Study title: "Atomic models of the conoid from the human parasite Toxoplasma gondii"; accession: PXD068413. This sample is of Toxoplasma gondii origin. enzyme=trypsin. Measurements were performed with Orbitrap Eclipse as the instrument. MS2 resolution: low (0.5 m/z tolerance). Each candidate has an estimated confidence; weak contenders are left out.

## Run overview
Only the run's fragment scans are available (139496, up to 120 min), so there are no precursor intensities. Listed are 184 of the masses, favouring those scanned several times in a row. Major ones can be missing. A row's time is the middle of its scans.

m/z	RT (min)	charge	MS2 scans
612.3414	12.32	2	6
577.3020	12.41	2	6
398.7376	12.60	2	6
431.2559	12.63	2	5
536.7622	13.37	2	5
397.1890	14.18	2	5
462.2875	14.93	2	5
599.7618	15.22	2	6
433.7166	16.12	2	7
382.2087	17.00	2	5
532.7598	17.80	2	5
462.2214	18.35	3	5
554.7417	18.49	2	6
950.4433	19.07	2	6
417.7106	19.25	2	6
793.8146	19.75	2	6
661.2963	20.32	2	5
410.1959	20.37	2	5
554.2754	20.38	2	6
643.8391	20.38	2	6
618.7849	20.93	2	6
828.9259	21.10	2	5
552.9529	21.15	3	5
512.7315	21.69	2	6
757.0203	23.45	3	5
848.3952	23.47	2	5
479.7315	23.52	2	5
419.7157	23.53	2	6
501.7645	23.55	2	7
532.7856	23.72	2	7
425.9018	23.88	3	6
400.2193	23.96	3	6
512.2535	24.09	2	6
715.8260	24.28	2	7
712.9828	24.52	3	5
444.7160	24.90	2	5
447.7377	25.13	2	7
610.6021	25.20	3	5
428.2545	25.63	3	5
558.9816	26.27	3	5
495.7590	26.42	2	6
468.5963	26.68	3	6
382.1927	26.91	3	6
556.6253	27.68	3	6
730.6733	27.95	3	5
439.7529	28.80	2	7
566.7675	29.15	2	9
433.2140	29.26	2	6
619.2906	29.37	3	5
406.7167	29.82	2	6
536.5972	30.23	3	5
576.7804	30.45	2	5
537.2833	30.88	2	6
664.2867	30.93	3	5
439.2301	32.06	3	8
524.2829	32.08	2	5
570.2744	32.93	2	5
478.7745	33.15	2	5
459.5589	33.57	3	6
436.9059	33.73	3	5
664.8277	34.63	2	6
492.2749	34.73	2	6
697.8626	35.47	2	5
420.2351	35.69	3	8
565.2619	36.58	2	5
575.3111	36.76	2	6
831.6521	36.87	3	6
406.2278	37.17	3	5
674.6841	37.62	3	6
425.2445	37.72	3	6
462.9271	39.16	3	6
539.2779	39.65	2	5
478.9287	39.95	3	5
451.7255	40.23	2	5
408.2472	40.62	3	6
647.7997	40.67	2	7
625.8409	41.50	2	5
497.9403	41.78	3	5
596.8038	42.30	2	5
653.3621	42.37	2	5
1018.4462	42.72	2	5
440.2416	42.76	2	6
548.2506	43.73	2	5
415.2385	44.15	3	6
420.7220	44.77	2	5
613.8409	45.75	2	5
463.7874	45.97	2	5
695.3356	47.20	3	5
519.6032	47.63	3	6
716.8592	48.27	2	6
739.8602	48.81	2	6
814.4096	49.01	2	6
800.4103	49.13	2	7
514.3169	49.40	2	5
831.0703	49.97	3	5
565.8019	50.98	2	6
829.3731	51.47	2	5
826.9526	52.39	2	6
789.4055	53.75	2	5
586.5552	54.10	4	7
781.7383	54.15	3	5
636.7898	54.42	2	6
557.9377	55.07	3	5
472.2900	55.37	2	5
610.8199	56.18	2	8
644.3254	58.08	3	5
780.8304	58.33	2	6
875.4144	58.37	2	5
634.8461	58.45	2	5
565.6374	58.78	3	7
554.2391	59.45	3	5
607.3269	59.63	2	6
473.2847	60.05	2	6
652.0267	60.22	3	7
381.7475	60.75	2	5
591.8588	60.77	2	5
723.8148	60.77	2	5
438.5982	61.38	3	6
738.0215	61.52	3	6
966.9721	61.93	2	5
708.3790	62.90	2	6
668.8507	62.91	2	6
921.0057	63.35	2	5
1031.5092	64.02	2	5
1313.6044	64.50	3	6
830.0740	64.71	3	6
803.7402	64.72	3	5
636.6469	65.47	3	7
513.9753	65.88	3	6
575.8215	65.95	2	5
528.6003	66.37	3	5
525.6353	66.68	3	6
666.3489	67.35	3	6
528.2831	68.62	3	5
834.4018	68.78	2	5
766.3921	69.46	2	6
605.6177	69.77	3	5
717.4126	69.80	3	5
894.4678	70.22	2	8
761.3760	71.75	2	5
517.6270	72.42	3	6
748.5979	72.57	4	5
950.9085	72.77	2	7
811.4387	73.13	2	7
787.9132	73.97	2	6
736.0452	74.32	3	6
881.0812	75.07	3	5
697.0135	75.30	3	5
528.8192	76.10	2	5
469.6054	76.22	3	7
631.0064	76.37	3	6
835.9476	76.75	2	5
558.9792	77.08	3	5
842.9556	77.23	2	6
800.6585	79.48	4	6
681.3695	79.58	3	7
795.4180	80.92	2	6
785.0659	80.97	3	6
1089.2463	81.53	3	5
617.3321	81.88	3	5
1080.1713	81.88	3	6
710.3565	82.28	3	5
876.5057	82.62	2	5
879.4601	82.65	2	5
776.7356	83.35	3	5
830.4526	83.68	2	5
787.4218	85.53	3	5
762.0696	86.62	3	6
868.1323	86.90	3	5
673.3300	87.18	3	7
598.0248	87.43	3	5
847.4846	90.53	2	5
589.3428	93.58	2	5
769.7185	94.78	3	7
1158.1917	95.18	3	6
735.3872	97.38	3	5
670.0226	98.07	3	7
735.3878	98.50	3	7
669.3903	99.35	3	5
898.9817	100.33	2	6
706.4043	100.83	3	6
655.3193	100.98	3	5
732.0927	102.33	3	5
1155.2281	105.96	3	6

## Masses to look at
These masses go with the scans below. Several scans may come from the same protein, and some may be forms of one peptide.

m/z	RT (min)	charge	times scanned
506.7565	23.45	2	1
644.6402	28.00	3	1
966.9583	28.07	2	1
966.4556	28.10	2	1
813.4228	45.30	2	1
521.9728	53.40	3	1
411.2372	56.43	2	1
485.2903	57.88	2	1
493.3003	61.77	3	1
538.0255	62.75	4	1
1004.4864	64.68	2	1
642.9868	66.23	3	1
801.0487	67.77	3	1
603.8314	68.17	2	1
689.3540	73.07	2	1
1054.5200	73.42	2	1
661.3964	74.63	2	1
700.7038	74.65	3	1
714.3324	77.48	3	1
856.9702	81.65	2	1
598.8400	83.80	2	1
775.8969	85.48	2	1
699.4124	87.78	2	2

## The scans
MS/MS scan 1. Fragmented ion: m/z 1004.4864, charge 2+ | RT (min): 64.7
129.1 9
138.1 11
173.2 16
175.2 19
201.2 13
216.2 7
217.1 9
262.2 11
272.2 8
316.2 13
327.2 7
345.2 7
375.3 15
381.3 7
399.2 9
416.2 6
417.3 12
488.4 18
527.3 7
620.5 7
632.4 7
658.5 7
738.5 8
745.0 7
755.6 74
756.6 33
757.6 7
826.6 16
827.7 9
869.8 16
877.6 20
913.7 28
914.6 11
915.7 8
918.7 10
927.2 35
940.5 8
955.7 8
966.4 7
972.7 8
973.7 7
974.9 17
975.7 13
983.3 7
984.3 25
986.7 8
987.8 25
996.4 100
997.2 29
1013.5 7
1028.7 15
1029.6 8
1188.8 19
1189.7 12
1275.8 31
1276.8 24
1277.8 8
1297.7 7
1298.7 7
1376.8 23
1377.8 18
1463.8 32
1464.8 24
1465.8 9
What each peak is: 173.2 = a2, 175.2 = y1, 201.2 = b2, 262.2 = y2, 316.2 = b3, 375.3 = y3, 399.2 = b4-18, 417.3 = b4, 488.4 = y4, 527.3 = b5-18, 632.4 = b6, 658.5 = y6, 738.5 = y7-17, 755.6 = y7, 756.6 = y7+i, 826.6 = y8, 827.7 = y8+i, 913.7 = y9, 914.6 = y9+i, 1028.7 = y10, 1029.6 = y10+i, 1188.8 = y11, 1189.7 = y11+i, 1275.8 = y12, 1276.8 = y12+i, 1376.8 = y13, 1377.8 = y13+i, 1463.8 = y14, 1464.8 = y14+i
Candidate sequences:
1. SLDTQSTSC[+57.0215]DSAPGLLLSR (very strong)
Protein: Nucleoporin FG repeat region protein (TGME49_313430, S8EXW7)

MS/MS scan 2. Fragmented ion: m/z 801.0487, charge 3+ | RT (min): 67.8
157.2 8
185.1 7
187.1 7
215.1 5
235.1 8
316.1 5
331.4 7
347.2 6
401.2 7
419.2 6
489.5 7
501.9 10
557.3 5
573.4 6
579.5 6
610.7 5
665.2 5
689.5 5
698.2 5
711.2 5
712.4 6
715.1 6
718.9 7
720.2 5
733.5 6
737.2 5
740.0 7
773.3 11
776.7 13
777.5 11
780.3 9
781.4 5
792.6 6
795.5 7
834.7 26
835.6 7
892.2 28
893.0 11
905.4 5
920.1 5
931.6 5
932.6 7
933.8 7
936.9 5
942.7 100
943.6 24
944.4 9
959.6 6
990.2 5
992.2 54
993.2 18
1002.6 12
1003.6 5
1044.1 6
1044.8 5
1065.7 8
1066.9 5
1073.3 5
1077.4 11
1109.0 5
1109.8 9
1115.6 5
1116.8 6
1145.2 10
What each peak is: 157.2 = a2 or y1-18, 185.1 = b2, 331.4 = y2, 401.2 = b4-18, 419.2 = b4, 557.3 = y4-18, 712.4 = b14(2+), 733.5 = y14(2+), 776.7 = y15(2+), 834.7 = y16(2+), 892.2 = y17(2+), 942.7 = y18(2+), 992.2 = y19(2+), 1065.7 = y20(2+), 1109.0 = y21(2+)
Candidate sequences:
1. LASM[+15.9949]VTDDSFVGALAASSSEDRR (very strong)
Protein: Nucleoporin FG repeat region protein (TGME49_313430, S8EXW7)

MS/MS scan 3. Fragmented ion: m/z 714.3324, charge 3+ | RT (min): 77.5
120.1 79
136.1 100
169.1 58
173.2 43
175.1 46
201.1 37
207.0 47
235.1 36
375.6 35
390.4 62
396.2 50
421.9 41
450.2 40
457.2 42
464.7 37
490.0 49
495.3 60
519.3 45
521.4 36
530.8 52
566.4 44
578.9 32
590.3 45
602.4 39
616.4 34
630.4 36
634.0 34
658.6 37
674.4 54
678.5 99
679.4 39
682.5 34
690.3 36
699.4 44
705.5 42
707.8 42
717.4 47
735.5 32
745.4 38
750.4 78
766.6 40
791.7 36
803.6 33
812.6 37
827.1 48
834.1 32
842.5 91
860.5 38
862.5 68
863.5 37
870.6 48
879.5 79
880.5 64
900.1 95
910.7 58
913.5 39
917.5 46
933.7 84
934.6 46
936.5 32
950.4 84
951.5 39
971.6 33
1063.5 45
What each peak is: 120.1 = immonium F, 173.2 = b2, 175.1 = y1, 390.4 = y3, 519.3 = y4, 590.3 = y5, 602.4 = b7, 717.4 = b8, 750.4 = y6, 879.5 = y7, 950.4 = y8, 951.5 = y8+i, 1063.5 = y9
Candidate sequences:
1. TAAETGADLTFLAEC[+57.0215]AESQR (very strong)
Protein: Nucleoporin FG repeat region protein (TGME49_313430, S8EXW7)

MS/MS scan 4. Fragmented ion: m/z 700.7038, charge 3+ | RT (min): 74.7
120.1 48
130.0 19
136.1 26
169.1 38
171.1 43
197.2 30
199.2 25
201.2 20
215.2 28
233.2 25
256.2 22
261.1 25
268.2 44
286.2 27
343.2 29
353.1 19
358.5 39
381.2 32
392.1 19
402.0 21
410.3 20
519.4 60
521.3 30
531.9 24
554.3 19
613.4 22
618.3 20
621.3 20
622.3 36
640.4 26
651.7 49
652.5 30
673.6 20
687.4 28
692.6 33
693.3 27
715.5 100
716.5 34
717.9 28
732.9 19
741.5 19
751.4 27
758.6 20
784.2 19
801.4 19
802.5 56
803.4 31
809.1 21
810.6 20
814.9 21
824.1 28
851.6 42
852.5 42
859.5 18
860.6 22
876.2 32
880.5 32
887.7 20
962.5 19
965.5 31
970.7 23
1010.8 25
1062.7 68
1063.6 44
What each peak is: 136.1 = immonium Y, 171.1 = a2, 199.2 = b2, 215.2 = y2-17, 286.2 = b3, 358.5 = y7(2+), 402.0 = y8(2+), 519.4 = y5, 531.9 = y10(2+), 618.3 = y6, 693.3 = b14(2+), 715.5 = y7, 716.5 = y7+i, 732.9 = b15-18(2+), 758.6 = y15-18(2+), 802.5 = y8, 803.4 = y8+i, 851.6 = y17(2+), 965.5 = y9, 1062.7 = y10, 1063.6 = y10+i
Candidate sequences:
1. VVSLPAGPSETPYSPVSSLGR (strong)
Protein: Nucleoporin FG repeat region protein (TGME49_313430, S8EXW7)

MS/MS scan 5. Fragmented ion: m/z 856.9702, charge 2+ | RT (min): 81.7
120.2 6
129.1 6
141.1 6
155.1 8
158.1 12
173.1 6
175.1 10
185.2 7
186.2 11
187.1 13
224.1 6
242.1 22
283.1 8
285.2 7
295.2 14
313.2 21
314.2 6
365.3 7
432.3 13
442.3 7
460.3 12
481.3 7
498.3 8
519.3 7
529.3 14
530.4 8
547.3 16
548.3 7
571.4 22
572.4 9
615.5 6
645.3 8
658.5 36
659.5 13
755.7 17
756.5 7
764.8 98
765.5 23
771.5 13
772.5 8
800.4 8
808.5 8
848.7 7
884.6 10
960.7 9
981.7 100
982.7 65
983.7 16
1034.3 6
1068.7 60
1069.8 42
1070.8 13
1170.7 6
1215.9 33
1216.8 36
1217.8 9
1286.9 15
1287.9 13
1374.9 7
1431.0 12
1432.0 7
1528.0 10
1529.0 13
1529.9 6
What each peak is: 120.2 = immonium F, 158.1 = a2 or y1-17, 175.1 = y1, 186.2 = b2, 283.1 = b3, 481.3 = b6-17, 498.3 = b6, 571.4 = y5, 572.4 = y5+i, 645.3 = b7, 658.5 = y6, 659.5 = y6+i, 755.7 = y15-18(2+), 764.8 = y15(2+), 771.5 = y7, 772.5 = y7+i, 884.6 = y8, 981.7 = y9, 982.7 = y9+i, 1068.7 = y10, 1069.8 = y10+i, 1215.9 = y11, 1286.9 = y12, 1287.9 = y12+i, 1431.0 = y14, 1432.0 = y14+i, 1528.0 = y15
Candidate sequences:
1. NAPGSAFSPLLSPSLVR (very strong)
Protein: Nucleoporin FG repeat region protein (TGME49_313430, S8EXW7)

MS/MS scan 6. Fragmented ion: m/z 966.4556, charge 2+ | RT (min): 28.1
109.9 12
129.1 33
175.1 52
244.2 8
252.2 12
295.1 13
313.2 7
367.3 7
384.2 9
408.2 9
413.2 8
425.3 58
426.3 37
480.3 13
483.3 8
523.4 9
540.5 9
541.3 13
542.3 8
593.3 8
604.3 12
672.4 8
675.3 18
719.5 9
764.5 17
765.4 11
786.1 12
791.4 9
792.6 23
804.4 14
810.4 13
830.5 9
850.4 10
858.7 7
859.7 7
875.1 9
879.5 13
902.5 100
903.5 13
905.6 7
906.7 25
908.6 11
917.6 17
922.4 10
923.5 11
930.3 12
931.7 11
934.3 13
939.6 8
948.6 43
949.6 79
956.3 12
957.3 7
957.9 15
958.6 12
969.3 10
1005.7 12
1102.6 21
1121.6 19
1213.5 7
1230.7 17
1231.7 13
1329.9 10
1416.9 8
What each peak is: 175.1 = y1, 604.3 = y6, 675.3 = y7, 804.4 = y8, 830.5 = b8, 879.5 = b18(2+), 902.5 = y18(2+), 917.6 = y9, 1102.6 = y11, 1213.5 = y12-17, 1230.7 = y12, 1231.7 = y12+i, 1329.9 = y13, 1416.9 = y14
Candidate sequences:
1. KEGNSSVQNALEAGEEGGR (very strong)
Protein: Nucleoporin FG repeat region protein (TGME49_313430, S8EXW7)

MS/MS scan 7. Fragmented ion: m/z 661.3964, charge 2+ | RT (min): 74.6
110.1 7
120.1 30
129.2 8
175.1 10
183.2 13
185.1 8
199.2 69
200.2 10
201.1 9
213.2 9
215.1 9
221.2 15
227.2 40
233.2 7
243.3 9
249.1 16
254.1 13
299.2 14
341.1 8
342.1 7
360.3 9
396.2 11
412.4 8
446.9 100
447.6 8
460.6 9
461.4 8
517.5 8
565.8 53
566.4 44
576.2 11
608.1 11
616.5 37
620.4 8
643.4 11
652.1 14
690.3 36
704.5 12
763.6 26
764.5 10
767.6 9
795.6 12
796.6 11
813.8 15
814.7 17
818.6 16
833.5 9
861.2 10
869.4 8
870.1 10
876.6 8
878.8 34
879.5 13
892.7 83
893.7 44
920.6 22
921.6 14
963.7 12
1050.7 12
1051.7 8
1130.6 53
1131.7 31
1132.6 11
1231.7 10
What each peak is: 175.1 = y1, 254.1 = b3-18, 341.1 = b4-18, 412.4 = b5-18, 446.9 = y8(2+), 795.6 = y7, 892.7 = y8, 893.7 = y8+i, 963.7 = y9, 1050.7 = y10, 1051.7 = y10+i
Candidate sequences:
1. ASLSAPPLSPLLR (very strong)
Protein: Nucleoporin FG repeat region protein (TGME49_313430, S8EXW7)

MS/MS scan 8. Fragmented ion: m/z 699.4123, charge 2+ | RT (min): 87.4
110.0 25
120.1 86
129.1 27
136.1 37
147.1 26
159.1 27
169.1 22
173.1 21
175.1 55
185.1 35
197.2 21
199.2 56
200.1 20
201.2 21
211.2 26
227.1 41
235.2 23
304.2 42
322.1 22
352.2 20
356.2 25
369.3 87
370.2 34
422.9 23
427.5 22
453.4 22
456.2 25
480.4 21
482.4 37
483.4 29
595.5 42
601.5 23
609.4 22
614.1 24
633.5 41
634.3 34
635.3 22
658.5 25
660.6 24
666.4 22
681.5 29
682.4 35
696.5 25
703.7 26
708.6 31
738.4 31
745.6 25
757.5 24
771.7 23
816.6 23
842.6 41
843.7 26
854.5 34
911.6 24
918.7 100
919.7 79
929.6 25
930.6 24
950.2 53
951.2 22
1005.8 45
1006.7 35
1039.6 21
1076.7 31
What each peak is: 120.1 = immonium F, 147.1 = a2, 175.1 = b2 or y1, 304.2 = b3-18, 322.1 = b3, 352.2 = y3-17, 369.3 = y3, 482.4 = y4, 595.5 = y5, 708.6 = y6, 918.7 = y8, 1005.8 = y9, 1006.7 = y9+i, 1076.7 = y10
Candidate sequences:
1. SSFASPLLLLPPR (very strong)
Protein: Nucleoporin FG repeat region protein (TGME49_313430, S8EXW7)

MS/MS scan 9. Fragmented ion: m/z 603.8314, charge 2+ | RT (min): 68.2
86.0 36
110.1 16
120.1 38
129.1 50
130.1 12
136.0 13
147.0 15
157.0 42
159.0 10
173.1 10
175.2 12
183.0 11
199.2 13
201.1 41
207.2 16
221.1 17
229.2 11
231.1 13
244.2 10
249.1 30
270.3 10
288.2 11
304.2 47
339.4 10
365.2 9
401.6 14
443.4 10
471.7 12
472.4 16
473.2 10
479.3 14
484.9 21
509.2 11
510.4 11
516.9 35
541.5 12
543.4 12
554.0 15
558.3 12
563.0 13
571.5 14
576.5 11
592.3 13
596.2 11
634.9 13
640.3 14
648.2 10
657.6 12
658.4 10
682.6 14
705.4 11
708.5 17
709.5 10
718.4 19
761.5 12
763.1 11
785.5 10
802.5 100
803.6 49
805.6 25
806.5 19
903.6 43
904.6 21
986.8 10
What each peak is: 86.0 = immonium L/I, 120.1 = immonium F, 129.1 = a2, 147.0 = y1, 157.0 = b2, 304.2 = b3, 365.2 = y3, 479.3 = y4, 592.3 = y5, 705.4 = y6, 785.5 = y7-17, 802.5 = y7, 803.6 = y7+i, 903.6 = y8, 904.6 = y8+i
Candidate sequences:
1. GVM[+15.9949]TPLLNAFK (very strong)
Protein: Nucleoporin FG repeat region protein (TGME49_313430, S8EXW7)

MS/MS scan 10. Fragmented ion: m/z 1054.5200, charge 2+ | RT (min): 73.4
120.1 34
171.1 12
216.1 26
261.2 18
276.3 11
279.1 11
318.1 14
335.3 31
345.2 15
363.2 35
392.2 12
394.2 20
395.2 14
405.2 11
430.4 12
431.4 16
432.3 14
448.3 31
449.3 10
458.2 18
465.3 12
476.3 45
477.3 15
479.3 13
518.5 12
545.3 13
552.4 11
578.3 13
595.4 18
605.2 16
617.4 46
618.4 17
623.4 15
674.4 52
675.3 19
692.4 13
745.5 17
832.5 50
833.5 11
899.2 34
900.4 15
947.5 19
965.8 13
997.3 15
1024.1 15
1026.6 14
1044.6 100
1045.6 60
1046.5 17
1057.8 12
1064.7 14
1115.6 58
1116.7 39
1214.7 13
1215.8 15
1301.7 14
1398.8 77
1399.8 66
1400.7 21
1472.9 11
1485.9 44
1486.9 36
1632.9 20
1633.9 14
What each peak is: 120.1 = immonium F, 216.1 = b3, 335.3 = a4, 345.2 = b4-18, 363.2 = b4, 392.2 = y4, 458.2 = b5-18, 465.3 = y11-18(2+), 476.3 = b5, 477.3 = b5+i, 595.4 = a6, 617.4 = y7, 618.4 = y7+i, 623.4 = b6, 674.4 = y8, 675.3 = y8+i, 692.4 = b7-18, 745.5 = y9, 832.5 = y10, 833.5 = y10+i, 947.5 = y11, 1026.6 = y12-18, 1044.6 = y12, 1064.7 = b11, 1115.6 = y13, 1116.7 = y13+i, 1214.7 = y14, 1301.7 = y15, 1398.8 = y16, 1399.8 = y16+i, 1485.9 = y17, 1486.9 = y17+i, 1632.9 = y18, 1633.9 = y18+i
Candidate sequences:
1. SGAFLFSPSVAPDSAGPGASTGK (very strong)
Protein: Nucleoporin FG repeat region protein (TGME49_313430, S8EXW7)

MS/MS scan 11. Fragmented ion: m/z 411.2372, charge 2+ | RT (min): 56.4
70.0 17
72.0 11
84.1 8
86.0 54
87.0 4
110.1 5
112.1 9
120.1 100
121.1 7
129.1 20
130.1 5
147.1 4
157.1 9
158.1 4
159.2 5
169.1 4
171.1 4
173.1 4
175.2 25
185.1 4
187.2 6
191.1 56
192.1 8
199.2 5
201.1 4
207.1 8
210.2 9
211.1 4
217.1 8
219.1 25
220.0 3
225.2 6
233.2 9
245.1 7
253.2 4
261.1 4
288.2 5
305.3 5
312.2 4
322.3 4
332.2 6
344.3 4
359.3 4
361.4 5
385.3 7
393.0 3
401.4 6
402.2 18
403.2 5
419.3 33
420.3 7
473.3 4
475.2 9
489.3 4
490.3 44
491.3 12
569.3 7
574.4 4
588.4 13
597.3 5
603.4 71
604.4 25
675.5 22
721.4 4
What each peak is: 70.0 = immonium P, 86.0 = immonium L/I, 120.1 = immonium F, 157.1 = y1-18, 175.2 = y1, 191.1 = a2, 201.1 = b2-18, 219.1 = b2, 305.3 = y2-17, 322.3 = y2, 332.2 = b3, 385.3 = b4-18, 419.3 = y3, 420.3 = y3+i, 473.3 = y4-17, 490.3 = y4, 491.3 = y4+i, 603.4 = y5, 604.4 = y5+i
Candidate sequences:
1. AFLAPFR (very strong)
Protein: Nucleoporin FG repeat region protein (TGME49_313430, S8EXW7)

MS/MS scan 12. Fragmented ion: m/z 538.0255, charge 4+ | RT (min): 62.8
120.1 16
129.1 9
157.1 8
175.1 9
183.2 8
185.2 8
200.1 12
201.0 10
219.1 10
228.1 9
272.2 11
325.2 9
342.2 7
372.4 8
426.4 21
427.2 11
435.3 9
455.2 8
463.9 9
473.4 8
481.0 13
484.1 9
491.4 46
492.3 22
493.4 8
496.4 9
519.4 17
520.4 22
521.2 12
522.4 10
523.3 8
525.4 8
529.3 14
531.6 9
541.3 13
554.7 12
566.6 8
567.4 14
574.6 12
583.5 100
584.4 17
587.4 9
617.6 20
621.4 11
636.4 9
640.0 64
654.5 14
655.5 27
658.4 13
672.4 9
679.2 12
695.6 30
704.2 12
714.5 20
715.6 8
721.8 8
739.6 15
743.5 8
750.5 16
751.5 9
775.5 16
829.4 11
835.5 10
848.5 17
What each peak is: 120.1 = immonium F, 175.1 = y1, 183.2 = b2-18, 496.4 = y4, 519.4 = y9(2+), 541.3 = b5-18, 554.7 = y10(2+), 567.4 = y5, 583.5 = y11(2+), 640.0 = y12(2+), 672.4 = b6, 704.2 = y13(2+), 714.5 = y6, 715.6 = y6+i, 739.6 = y14(2+), 743.5 = b7
Candidate sequences:
1. EAQETLAQLGAADHFAALHR (very strong)
Protein: Nucleoporin FG repeat region protein (TGME49_313430, S8EXW7)

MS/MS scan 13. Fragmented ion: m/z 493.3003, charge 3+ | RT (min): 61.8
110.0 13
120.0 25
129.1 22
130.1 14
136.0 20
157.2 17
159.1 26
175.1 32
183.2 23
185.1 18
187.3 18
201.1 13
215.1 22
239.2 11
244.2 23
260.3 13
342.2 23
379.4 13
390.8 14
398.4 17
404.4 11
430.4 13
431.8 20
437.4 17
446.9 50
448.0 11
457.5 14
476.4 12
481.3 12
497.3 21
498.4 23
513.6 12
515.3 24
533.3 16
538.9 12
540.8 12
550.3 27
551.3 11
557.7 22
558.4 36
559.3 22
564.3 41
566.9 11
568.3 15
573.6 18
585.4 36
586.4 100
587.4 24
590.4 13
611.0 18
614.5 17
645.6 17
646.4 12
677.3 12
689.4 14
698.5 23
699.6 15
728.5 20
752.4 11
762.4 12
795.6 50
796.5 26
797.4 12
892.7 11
Against scan 7, the neutral mass is about 156.10 Da heavier. Recurring here: scan 7's y1, y7, y8 and y8(2+).
What each peak is: 129.1 = a1, 175.1 = y1, 342.2 = b7(2+), 390.8 = b8(2+), 398.4 = y7(2+), 446.9 = y8(2+), 481.3 = y4-17, 497.3 = b5-18, 498.4 = y4, 515.3 = b5, 558.4 = a6, 585.4 = y5, 586.4 = b6, 587.4 = b6+i, 698.5 = y6, 795.6 = y7, 796.5 = y7+i, 892.7 = y8
Candidate sequences:
1. RASLSAPPLSPLLR (very strong)
Protein: Nucleoporin FG repeat region protein (TGME49_313430, S8EXW7)

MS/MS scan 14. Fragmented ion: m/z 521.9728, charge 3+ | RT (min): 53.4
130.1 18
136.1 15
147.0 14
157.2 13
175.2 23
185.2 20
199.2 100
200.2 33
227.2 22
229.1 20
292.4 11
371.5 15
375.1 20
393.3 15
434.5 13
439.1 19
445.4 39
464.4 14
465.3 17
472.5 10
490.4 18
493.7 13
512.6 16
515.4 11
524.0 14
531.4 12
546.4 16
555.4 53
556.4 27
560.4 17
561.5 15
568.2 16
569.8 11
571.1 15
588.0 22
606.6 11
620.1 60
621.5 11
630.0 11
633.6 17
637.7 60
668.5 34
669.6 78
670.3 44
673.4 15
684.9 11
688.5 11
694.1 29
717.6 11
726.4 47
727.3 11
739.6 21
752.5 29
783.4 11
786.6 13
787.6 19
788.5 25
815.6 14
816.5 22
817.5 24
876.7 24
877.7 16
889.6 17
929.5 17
What each peak is: 157.2 = y1-18, 175.2 = y1, 199.2 = a2, 227.2 = b2, 439.1 = y8(2+), 512.6 = y9(2+), 555.4 = y5, 620.1 = y11(2+), 668.5 = y6, 669.6 = y12(2+), 688.5 = b6, 726.4 = y13(2+), 739.6 = y7, 876.7 = y8, 877.7 = y8+i
Candidate sequences:
1. ILVSQM[+15.9949]HALPLAVR (strong)
Protein: Nucleoporin FG repeat region protein (TGME49_313430, S8EXW7)

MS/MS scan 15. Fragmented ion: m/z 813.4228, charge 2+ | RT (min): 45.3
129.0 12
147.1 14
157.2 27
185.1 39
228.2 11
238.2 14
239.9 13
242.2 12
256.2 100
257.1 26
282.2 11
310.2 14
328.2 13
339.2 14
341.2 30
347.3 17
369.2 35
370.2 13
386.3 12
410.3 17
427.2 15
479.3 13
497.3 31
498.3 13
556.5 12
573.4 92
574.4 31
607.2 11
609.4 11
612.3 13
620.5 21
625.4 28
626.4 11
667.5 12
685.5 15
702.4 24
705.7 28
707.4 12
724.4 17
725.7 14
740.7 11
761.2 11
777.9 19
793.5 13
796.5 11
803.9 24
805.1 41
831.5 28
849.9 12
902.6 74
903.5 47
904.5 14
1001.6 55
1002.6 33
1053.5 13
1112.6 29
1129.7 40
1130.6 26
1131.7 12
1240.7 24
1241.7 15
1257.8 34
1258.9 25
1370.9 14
What each peak is: 147.1 = y1, 157.2 = a2, 185.1 = b2, 228.2 = a3, 238.2 = b3-18, 256.2 = b3, 341.2 = a4, 347.3 = y3, 369.2 = b4, 479.3 = b5-18, 497.3 = b5, 498.3 = b5+i, 573.4 = y5, 574.4 = y5+i, 625.4 = b6, 626.4 = b6+i, 702.4 = y6, 707.4 = b7-17, 724.4 = b7, 831.5 = y7, 902.6 = y8, 903.5 = y8+i, 1001.6 = y9, 1002.6 = y9+i, 1053.5 = b10, 1112.6 = y10-17, 1129.7 = y10, 1130.6 = y10+i, 1240.7 = y11-17, 1241.7 = y11-17+i, 1257.8 = y11, 1258.9 = y11+i, 1370.9 = y12
Candidate sequences:
1. SPALQQVAEEPETVK (very strong)
Protein: Nucleoporin FG repeat region protein (TGME49_313430, S8EXW7)

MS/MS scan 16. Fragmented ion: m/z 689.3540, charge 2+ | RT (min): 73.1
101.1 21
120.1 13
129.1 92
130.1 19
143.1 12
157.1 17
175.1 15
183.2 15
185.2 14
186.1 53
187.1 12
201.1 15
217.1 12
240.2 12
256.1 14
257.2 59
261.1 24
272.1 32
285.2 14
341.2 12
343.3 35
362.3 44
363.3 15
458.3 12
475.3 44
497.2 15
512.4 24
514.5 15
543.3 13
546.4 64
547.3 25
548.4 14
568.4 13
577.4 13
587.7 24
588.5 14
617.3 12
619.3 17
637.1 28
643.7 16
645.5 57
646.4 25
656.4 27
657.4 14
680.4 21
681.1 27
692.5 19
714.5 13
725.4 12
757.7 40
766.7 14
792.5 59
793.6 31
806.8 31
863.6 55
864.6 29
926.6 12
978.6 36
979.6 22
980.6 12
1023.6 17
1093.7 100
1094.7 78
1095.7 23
What each peak is: 101.1 = a2, 120.1 = immonium F, 129.1 = b2, 186.1 = b3, 261.1 = y3, 285.2 = b4, 362.3 = y4, 363.3 = y4+i, 458.3 = y5-17, 475.3 = y5, 497.2 = b6-18, 546.4 = y6, 568.4 = b7-18, 645.5 = y7, 646.4 = y7+i, 680.4 = precursor-18(2+), 792.5 = y8, 793.6 = y8+i, 863.6 = y9, 864.6 = y9+i, 978.6 = y10, 979.6 = y10+i, 1093.7 = y11, 1094.7 = y11+i
Candidate sequences:
1. GAGVDDAFVALTGGK (very strong)
Protein: Nucleoporin FG repeat region protein (TGME49_313430, S8EXW7)

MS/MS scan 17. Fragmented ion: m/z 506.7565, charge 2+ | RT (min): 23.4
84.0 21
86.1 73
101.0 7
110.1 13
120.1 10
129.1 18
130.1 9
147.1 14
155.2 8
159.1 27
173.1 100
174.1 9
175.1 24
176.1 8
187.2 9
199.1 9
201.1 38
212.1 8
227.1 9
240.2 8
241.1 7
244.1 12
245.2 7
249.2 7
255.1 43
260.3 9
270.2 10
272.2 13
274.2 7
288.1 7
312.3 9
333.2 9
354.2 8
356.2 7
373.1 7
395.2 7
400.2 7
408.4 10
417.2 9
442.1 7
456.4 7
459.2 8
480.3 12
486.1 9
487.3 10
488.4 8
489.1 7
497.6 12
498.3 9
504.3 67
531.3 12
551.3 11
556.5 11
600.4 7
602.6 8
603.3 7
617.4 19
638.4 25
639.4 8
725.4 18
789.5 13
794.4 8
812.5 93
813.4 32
What each peak is: 86.1 = immonium L/I, 120.1 = immonium F, 173.1 = a2, 175.1 = y1, 201.1 = b2, 244.1 = y2-18, 260.3 = a3, 270.2 = b3-18, 288.1 = b3, 333.2 = y3, 480.3 = y4, 551.3 = y5, 638.4 = y6, 639.4 = y6+i, 725.4 = y7, 794.4 = y8-18, 812.5 = y8, 813.4 = y8+i
Candidate sequences:
1. SLSSSAFASR (very strong)
Protein: Nucleoporin FG repeat region protein (TGME49_313430, S8EXW7)

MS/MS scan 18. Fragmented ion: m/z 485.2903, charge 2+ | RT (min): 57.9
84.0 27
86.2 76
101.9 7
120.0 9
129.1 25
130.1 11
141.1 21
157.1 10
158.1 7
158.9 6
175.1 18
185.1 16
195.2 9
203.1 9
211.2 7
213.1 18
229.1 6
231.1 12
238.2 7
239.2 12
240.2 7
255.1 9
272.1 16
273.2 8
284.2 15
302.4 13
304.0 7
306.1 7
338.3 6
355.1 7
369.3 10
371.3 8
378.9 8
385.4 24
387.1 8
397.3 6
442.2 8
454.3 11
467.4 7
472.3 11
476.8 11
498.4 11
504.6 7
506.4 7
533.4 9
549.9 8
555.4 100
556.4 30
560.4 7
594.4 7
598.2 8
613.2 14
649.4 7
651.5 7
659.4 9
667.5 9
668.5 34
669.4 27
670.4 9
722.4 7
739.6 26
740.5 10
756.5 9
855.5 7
What each peak is: 86.2 = immonium L/I, 157.1 = y1-18, 175.1 = y1, 203.1 = a2, 213.1 = b2-18, 231.1 = b2, 255.1 = y2-17, 272.1 = y2, 284.2 = b3-18, 385.4 = y3, 397.3 = b4-18, 454.3 = b5-18, 472.3 = b5, 498.4 = y4, 555.4 = y5, 556.4 = y5+i, 651.5 = y6-17, 668.5 = y6, 739.6 = y7, 740.5 = y7+i
Candidate sequences:
1. ETALGLLPR (very strong)
Protein: Nucleoporin FG repeat region protein (TGME49_313430, S8EXW7)

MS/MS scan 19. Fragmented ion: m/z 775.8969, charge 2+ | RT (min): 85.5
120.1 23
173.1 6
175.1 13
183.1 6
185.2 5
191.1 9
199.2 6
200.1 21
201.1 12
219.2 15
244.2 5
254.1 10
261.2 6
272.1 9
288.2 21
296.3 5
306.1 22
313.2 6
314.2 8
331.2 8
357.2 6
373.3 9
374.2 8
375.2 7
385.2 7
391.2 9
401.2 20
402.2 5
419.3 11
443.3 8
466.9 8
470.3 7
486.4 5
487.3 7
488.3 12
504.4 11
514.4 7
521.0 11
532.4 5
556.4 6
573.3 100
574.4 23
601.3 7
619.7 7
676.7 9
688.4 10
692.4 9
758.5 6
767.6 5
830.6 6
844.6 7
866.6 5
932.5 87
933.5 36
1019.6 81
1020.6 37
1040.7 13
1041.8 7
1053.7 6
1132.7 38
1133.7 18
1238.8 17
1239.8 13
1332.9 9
What each peak is: 175.1 = y1, 191.1 = a2, 219.2 = b2, 272.1 = y2-18, 288.2 = b3-18, 306.1 = b3, 391.2 = a4, 401.2 = b4-18, 402.2 = b4-18+i, 419.3 = b4, 466.9 = y8(2+), 504.4 = a5, 514.4 = b5-18, 532.4 = b5, 556.4 = y5-17, 573.3 = y5, 574.4 = y5+i, 601.3 = b6-18, 688.4 = y6, 932.5 = y8, 933.5 = y8+i, 1019.6 = y9, 1020.6 = y9+i, 1132.7 = y10, 1133.7 = y10+i
Candidate sequences:
1. FASLLSPFDPSVDR (very strong)
Protein: Nucleoporin FG repeat region protein (TGME49_313430, S8EXW7)

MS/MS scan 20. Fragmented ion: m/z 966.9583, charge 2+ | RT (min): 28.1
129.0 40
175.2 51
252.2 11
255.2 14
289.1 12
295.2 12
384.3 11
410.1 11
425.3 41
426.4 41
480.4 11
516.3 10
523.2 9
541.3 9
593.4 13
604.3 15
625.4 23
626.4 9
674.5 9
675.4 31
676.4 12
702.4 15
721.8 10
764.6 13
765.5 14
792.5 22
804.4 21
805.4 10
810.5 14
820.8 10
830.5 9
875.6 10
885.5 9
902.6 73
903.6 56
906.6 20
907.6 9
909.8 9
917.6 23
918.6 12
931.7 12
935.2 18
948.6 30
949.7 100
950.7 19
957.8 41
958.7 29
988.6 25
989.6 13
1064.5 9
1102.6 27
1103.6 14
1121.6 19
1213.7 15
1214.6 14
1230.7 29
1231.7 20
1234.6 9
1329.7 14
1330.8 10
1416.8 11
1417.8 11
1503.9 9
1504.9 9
What each peak is: 175.2 = y1, 289.1 = y3, 516.3 = b5, 604.3 = y6, 674.5 = a7, 675.4 = y7, 676.4 = y7+i, 702.4 = b7, 804.4 = y8, 805.4 = y8+i, 830.5 = b8, 902.6 = y18(2+), 917.6 = y9, 918.6 = y9+i, 957.8 = precursor-18(2+), 988.6 = y10, 989.6 = y10+i, 1102.6 = y11, 1103.6 = y11+i, 1230.7 = y12, 1231.7 = y12+i, 1329.7 = y13, 1330.8 = y13+i, 1416.8 = y14, 1417.8 = y14+i, 1503.9 = y15, 1504.9 = y15+i
Candidate sequences:
1. KEGNSSVQNALEAGEEGGR at M+1 (very strong)
Protein: Nucleoporin FG repeat region protein (TGME49_313430, S8EXW7)

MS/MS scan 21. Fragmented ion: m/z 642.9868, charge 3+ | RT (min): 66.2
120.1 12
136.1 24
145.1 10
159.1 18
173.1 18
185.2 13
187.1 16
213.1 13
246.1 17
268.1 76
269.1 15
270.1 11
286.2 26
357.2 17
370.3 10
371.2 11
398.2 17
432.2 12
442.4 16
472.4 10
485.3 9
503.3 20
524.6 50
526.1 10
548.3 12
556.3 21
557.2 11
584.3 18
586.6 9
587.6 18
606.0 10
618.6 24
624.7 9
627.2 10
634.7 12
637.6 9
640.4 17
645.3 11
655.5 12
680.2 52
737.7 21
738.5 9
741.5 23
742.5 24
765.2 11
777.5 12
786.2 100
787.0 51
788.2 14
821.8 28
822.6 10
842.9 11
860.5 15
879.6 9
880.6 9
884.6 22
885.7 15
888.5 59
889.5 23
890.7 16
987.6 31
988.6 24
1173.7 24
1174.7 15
What each peak is: 120.1 = immonium F, 145.1 = a2, 159.1 = immonium W, 173.1 = b2, 246.1 = y2, 268.1 = b3-18, 286.2 = b3, 357.2 = b4, 371.2 = y7(2+), 432.2 = y4, 485.3 = y5-18 or y9-18(2+), 503.3 = y5, 524.6 = y15(3+), 548.3 = y16(3+), 587.6 = y10(2+), 640.4 = y6, 680.2 = y13(2+), 737.7 = y14(2+), 741.5 = y7, 786.2 = y15(2+), 888.5 = y8, 889.5 = y8+i, 987.6 = y9, 988.6 = y9+i, 1173.7 = y10, 1174.7 = y10+i
Candidate sequences:
1. ATLAPDGGAWVFTHAGEAR (very strong)
Protein: Nucleoporin FG repeat region protein (TGME49_313430, S8EXW7)

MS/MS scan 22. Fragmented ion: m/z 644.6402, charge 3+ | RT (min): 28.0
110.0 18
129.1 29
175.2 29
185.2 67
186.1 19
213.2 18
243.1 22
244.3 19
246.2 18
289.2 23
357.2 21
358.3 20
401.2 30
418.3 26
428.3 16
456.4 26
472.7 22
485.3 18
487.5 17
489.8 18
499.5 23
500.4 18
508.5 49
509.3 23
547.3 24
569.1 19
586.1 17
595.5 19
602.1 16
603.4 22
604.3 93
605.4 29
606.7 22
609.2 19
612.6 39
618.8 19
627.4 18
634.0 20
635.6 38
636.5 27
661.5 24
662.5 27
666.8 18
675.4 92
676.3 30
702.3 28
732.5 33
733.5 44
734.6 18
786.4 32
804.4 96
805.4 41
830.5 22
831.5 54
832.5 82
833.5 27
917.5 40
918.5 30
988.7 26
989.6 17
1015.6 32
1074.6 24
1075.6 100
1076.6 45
The same neutral mass as scan 6, at another charge and at about the same time. The peaks in common include that scan's b8, y1, y6, y7, y8 and y9.
What each peak is: 175.2 = y1, 289.2 = y3, 418.3 = y4, 472.7 = b9(2+), 499.5 = b10-18(2+), 508.5 = b10(2+), 547.3 = y5, 603.4 = b6, 604.3 = y6, 605.4 = y6+i, 675.4 = y7, 676.3 = y7+i, 702.3 = b7, 804.4 = y8, 805.4 = y8+i, 830.5 = b8, 917.5 = y9, 918.5 = y9+i, 988.7 = y10, 989.6 = y10+i, 1015.6 = b10
Candidate sequences:
1. KEGNSSVQNALEAGEEGGR (very strong)
Protein: Nucleoporin FG repeat region protein (TGME49_313430, S8EXW7)

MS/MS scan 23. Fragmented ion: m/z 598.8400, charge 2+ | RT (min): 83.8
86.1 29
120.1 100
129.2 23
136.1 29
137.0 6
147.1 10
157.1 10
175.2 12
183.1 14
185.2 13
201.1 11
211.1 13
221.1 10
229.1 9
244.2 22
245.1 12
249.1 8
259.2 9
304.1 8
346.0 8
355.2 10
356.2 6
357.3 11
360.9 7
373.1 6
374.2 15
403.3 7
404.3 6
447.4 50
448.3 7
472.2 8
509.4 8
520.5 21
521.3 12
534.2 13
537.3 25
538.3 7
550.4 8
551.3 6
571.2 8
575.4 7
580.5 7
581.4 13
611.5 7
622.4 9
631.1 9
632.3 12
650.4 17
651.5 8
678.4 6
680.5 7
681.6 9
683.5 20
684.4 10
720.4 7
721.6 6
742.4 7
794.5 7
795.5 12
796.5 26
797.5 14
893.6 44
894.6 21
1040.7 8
What each peak is: 86.1 = immonium L/I, 120.1 = immonium F, 129.2 = a2 or y1-18, 136.1 = immonium Y, 147.1 = y1, 157.1 = b2, 244.2 = y2, 304.1 = b3, 357.3 = y3, 447.4 = y7(2+), 520.5 = y4, 683.5 = y5, 684.4 = y5+i, 796.5 = y6, 797.5 = y6+i, 893.6 = y7, 894.6 = y7+i, 1040.7 = y8
Candidate sequences:
1. GVFPLYYLPK (very strong)
Protein: Nucleoporin FG repeat region protein (TGME49_313430, S8EXW7)

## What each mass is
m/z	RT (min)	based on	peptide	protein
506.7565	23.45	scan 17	SLSSSAFASR	Nucleoporin FG repeat region protein (S8EXW7)
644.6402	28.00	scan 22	KEGNSSVQNALEAGEEGGR	Nucleoporin FG repeat region protein (S8EXW7)
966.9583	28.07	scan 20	KEGNSSVQNALEAGEEGGR at M+1	Nucleoporin FG repeat region protein (S8EXW7)
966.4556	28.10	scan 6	KEGNSSVQNALEAGEEGGR	Nucleoporin FG repeat region protein (S8EXW7)
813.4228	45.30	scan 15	SPALQQVAEEPETVK	Nucleoporin FG repeat region protein (S8EXW7)
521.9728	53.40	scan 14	ILVSQM[+15.9949]HALPLAVR	Nucleoporin FG repeat region protein (S8EXW7)
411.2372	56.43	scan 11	AFLAPFR	Nucleoporin FG repeat region protein (S8EXW7)
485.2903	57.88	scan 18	ETALGLLPR	Nucleoporin FG repeat region protein (S8EXW7)
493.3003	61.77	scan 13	RASLSAPPLSPLLR	Nucleoporin FG repeat region protein (S8EXW7)
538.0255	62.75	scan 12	EAQETLAQLGAADHFAALHR	Nucleoporin FG repeat region protein (S8EXW7)
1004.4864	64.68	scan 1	SLDTQSTSC[+57.0215]DSAPGLLLSR	Nucleoporin FG repeat region protein (S8EXW7)
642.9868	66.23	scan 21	ATLAPDGGAWVFTHAGEAR	Nucleoporin FG repeat region protein (S8EXW7)
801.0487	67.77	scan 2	LASM[+15.9949]VTDDSFVGALAASSSEDRR	Nucleoporin FG repeat region protein (S8EXW7)
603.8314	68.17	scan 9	GVM[+15.9949]TPLLNAFK	Nucleoporin FG repeat region protein (S8EXW7)
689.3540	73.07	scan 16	GAGVDDAFVALTGGK	Nucleoporin FG repeat region protein (S8EXW7)
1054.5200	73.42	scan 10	SGAFLFSPSVAPDSAGPGASTGK	Nucleoporin FG repeat region protein (S8EXW7)
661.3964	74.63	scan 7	ASLSAPPLSPLLR	Nucleoporin FG repeat region protein (S8EXW7)
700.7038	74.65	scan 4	VVSLPAGPSETPYSPVSSLGR	Nucleoporin FG repeat region protein (S8EXW7)
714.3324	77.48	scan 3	TAAETGADLTFLAEC[+57.0215]AESQR	Nucleoporin FG repeat region protein (S8EXW7)
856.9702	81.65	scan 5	NAPGSAFSPLLSPSLVR	Nucleoporin FG repeat region protein (S8EXW7)
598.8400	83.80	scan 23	GVFPLYYLPK	Nucleoporin FG repeat region protein (S8EXW7)
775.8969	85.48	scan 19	FASLLSPFDPSVDR	Nucleoporin FG repeat region protein (S8EXW7)
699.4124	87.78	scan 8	SSFASPLLLLPPR	Nucleoporin FG repeat region protein (S8EXW7)

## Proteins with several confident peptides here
- Scans 1, 2, 3, 4, 5, 6, 7, 8, 9, 10, 11, 12, 13, 14, 15, 16, 17, 18, 19, 20, 21, 22 and 23: 21 peptides of Nucleoporin FG repeat region protein (TGME49_313430, S8EXW7). These scans cover residues 627-640, 868-882, 926-948, 991-1021, 1218-1240, 2072-2078, 2162-2181, 2323-2341, 2474-2486, 2549-2578, 2715-2733, 3109-3123, 3326-3339, 3550-3566, 3734-3762 and 3864-3887 of its 5638 residues.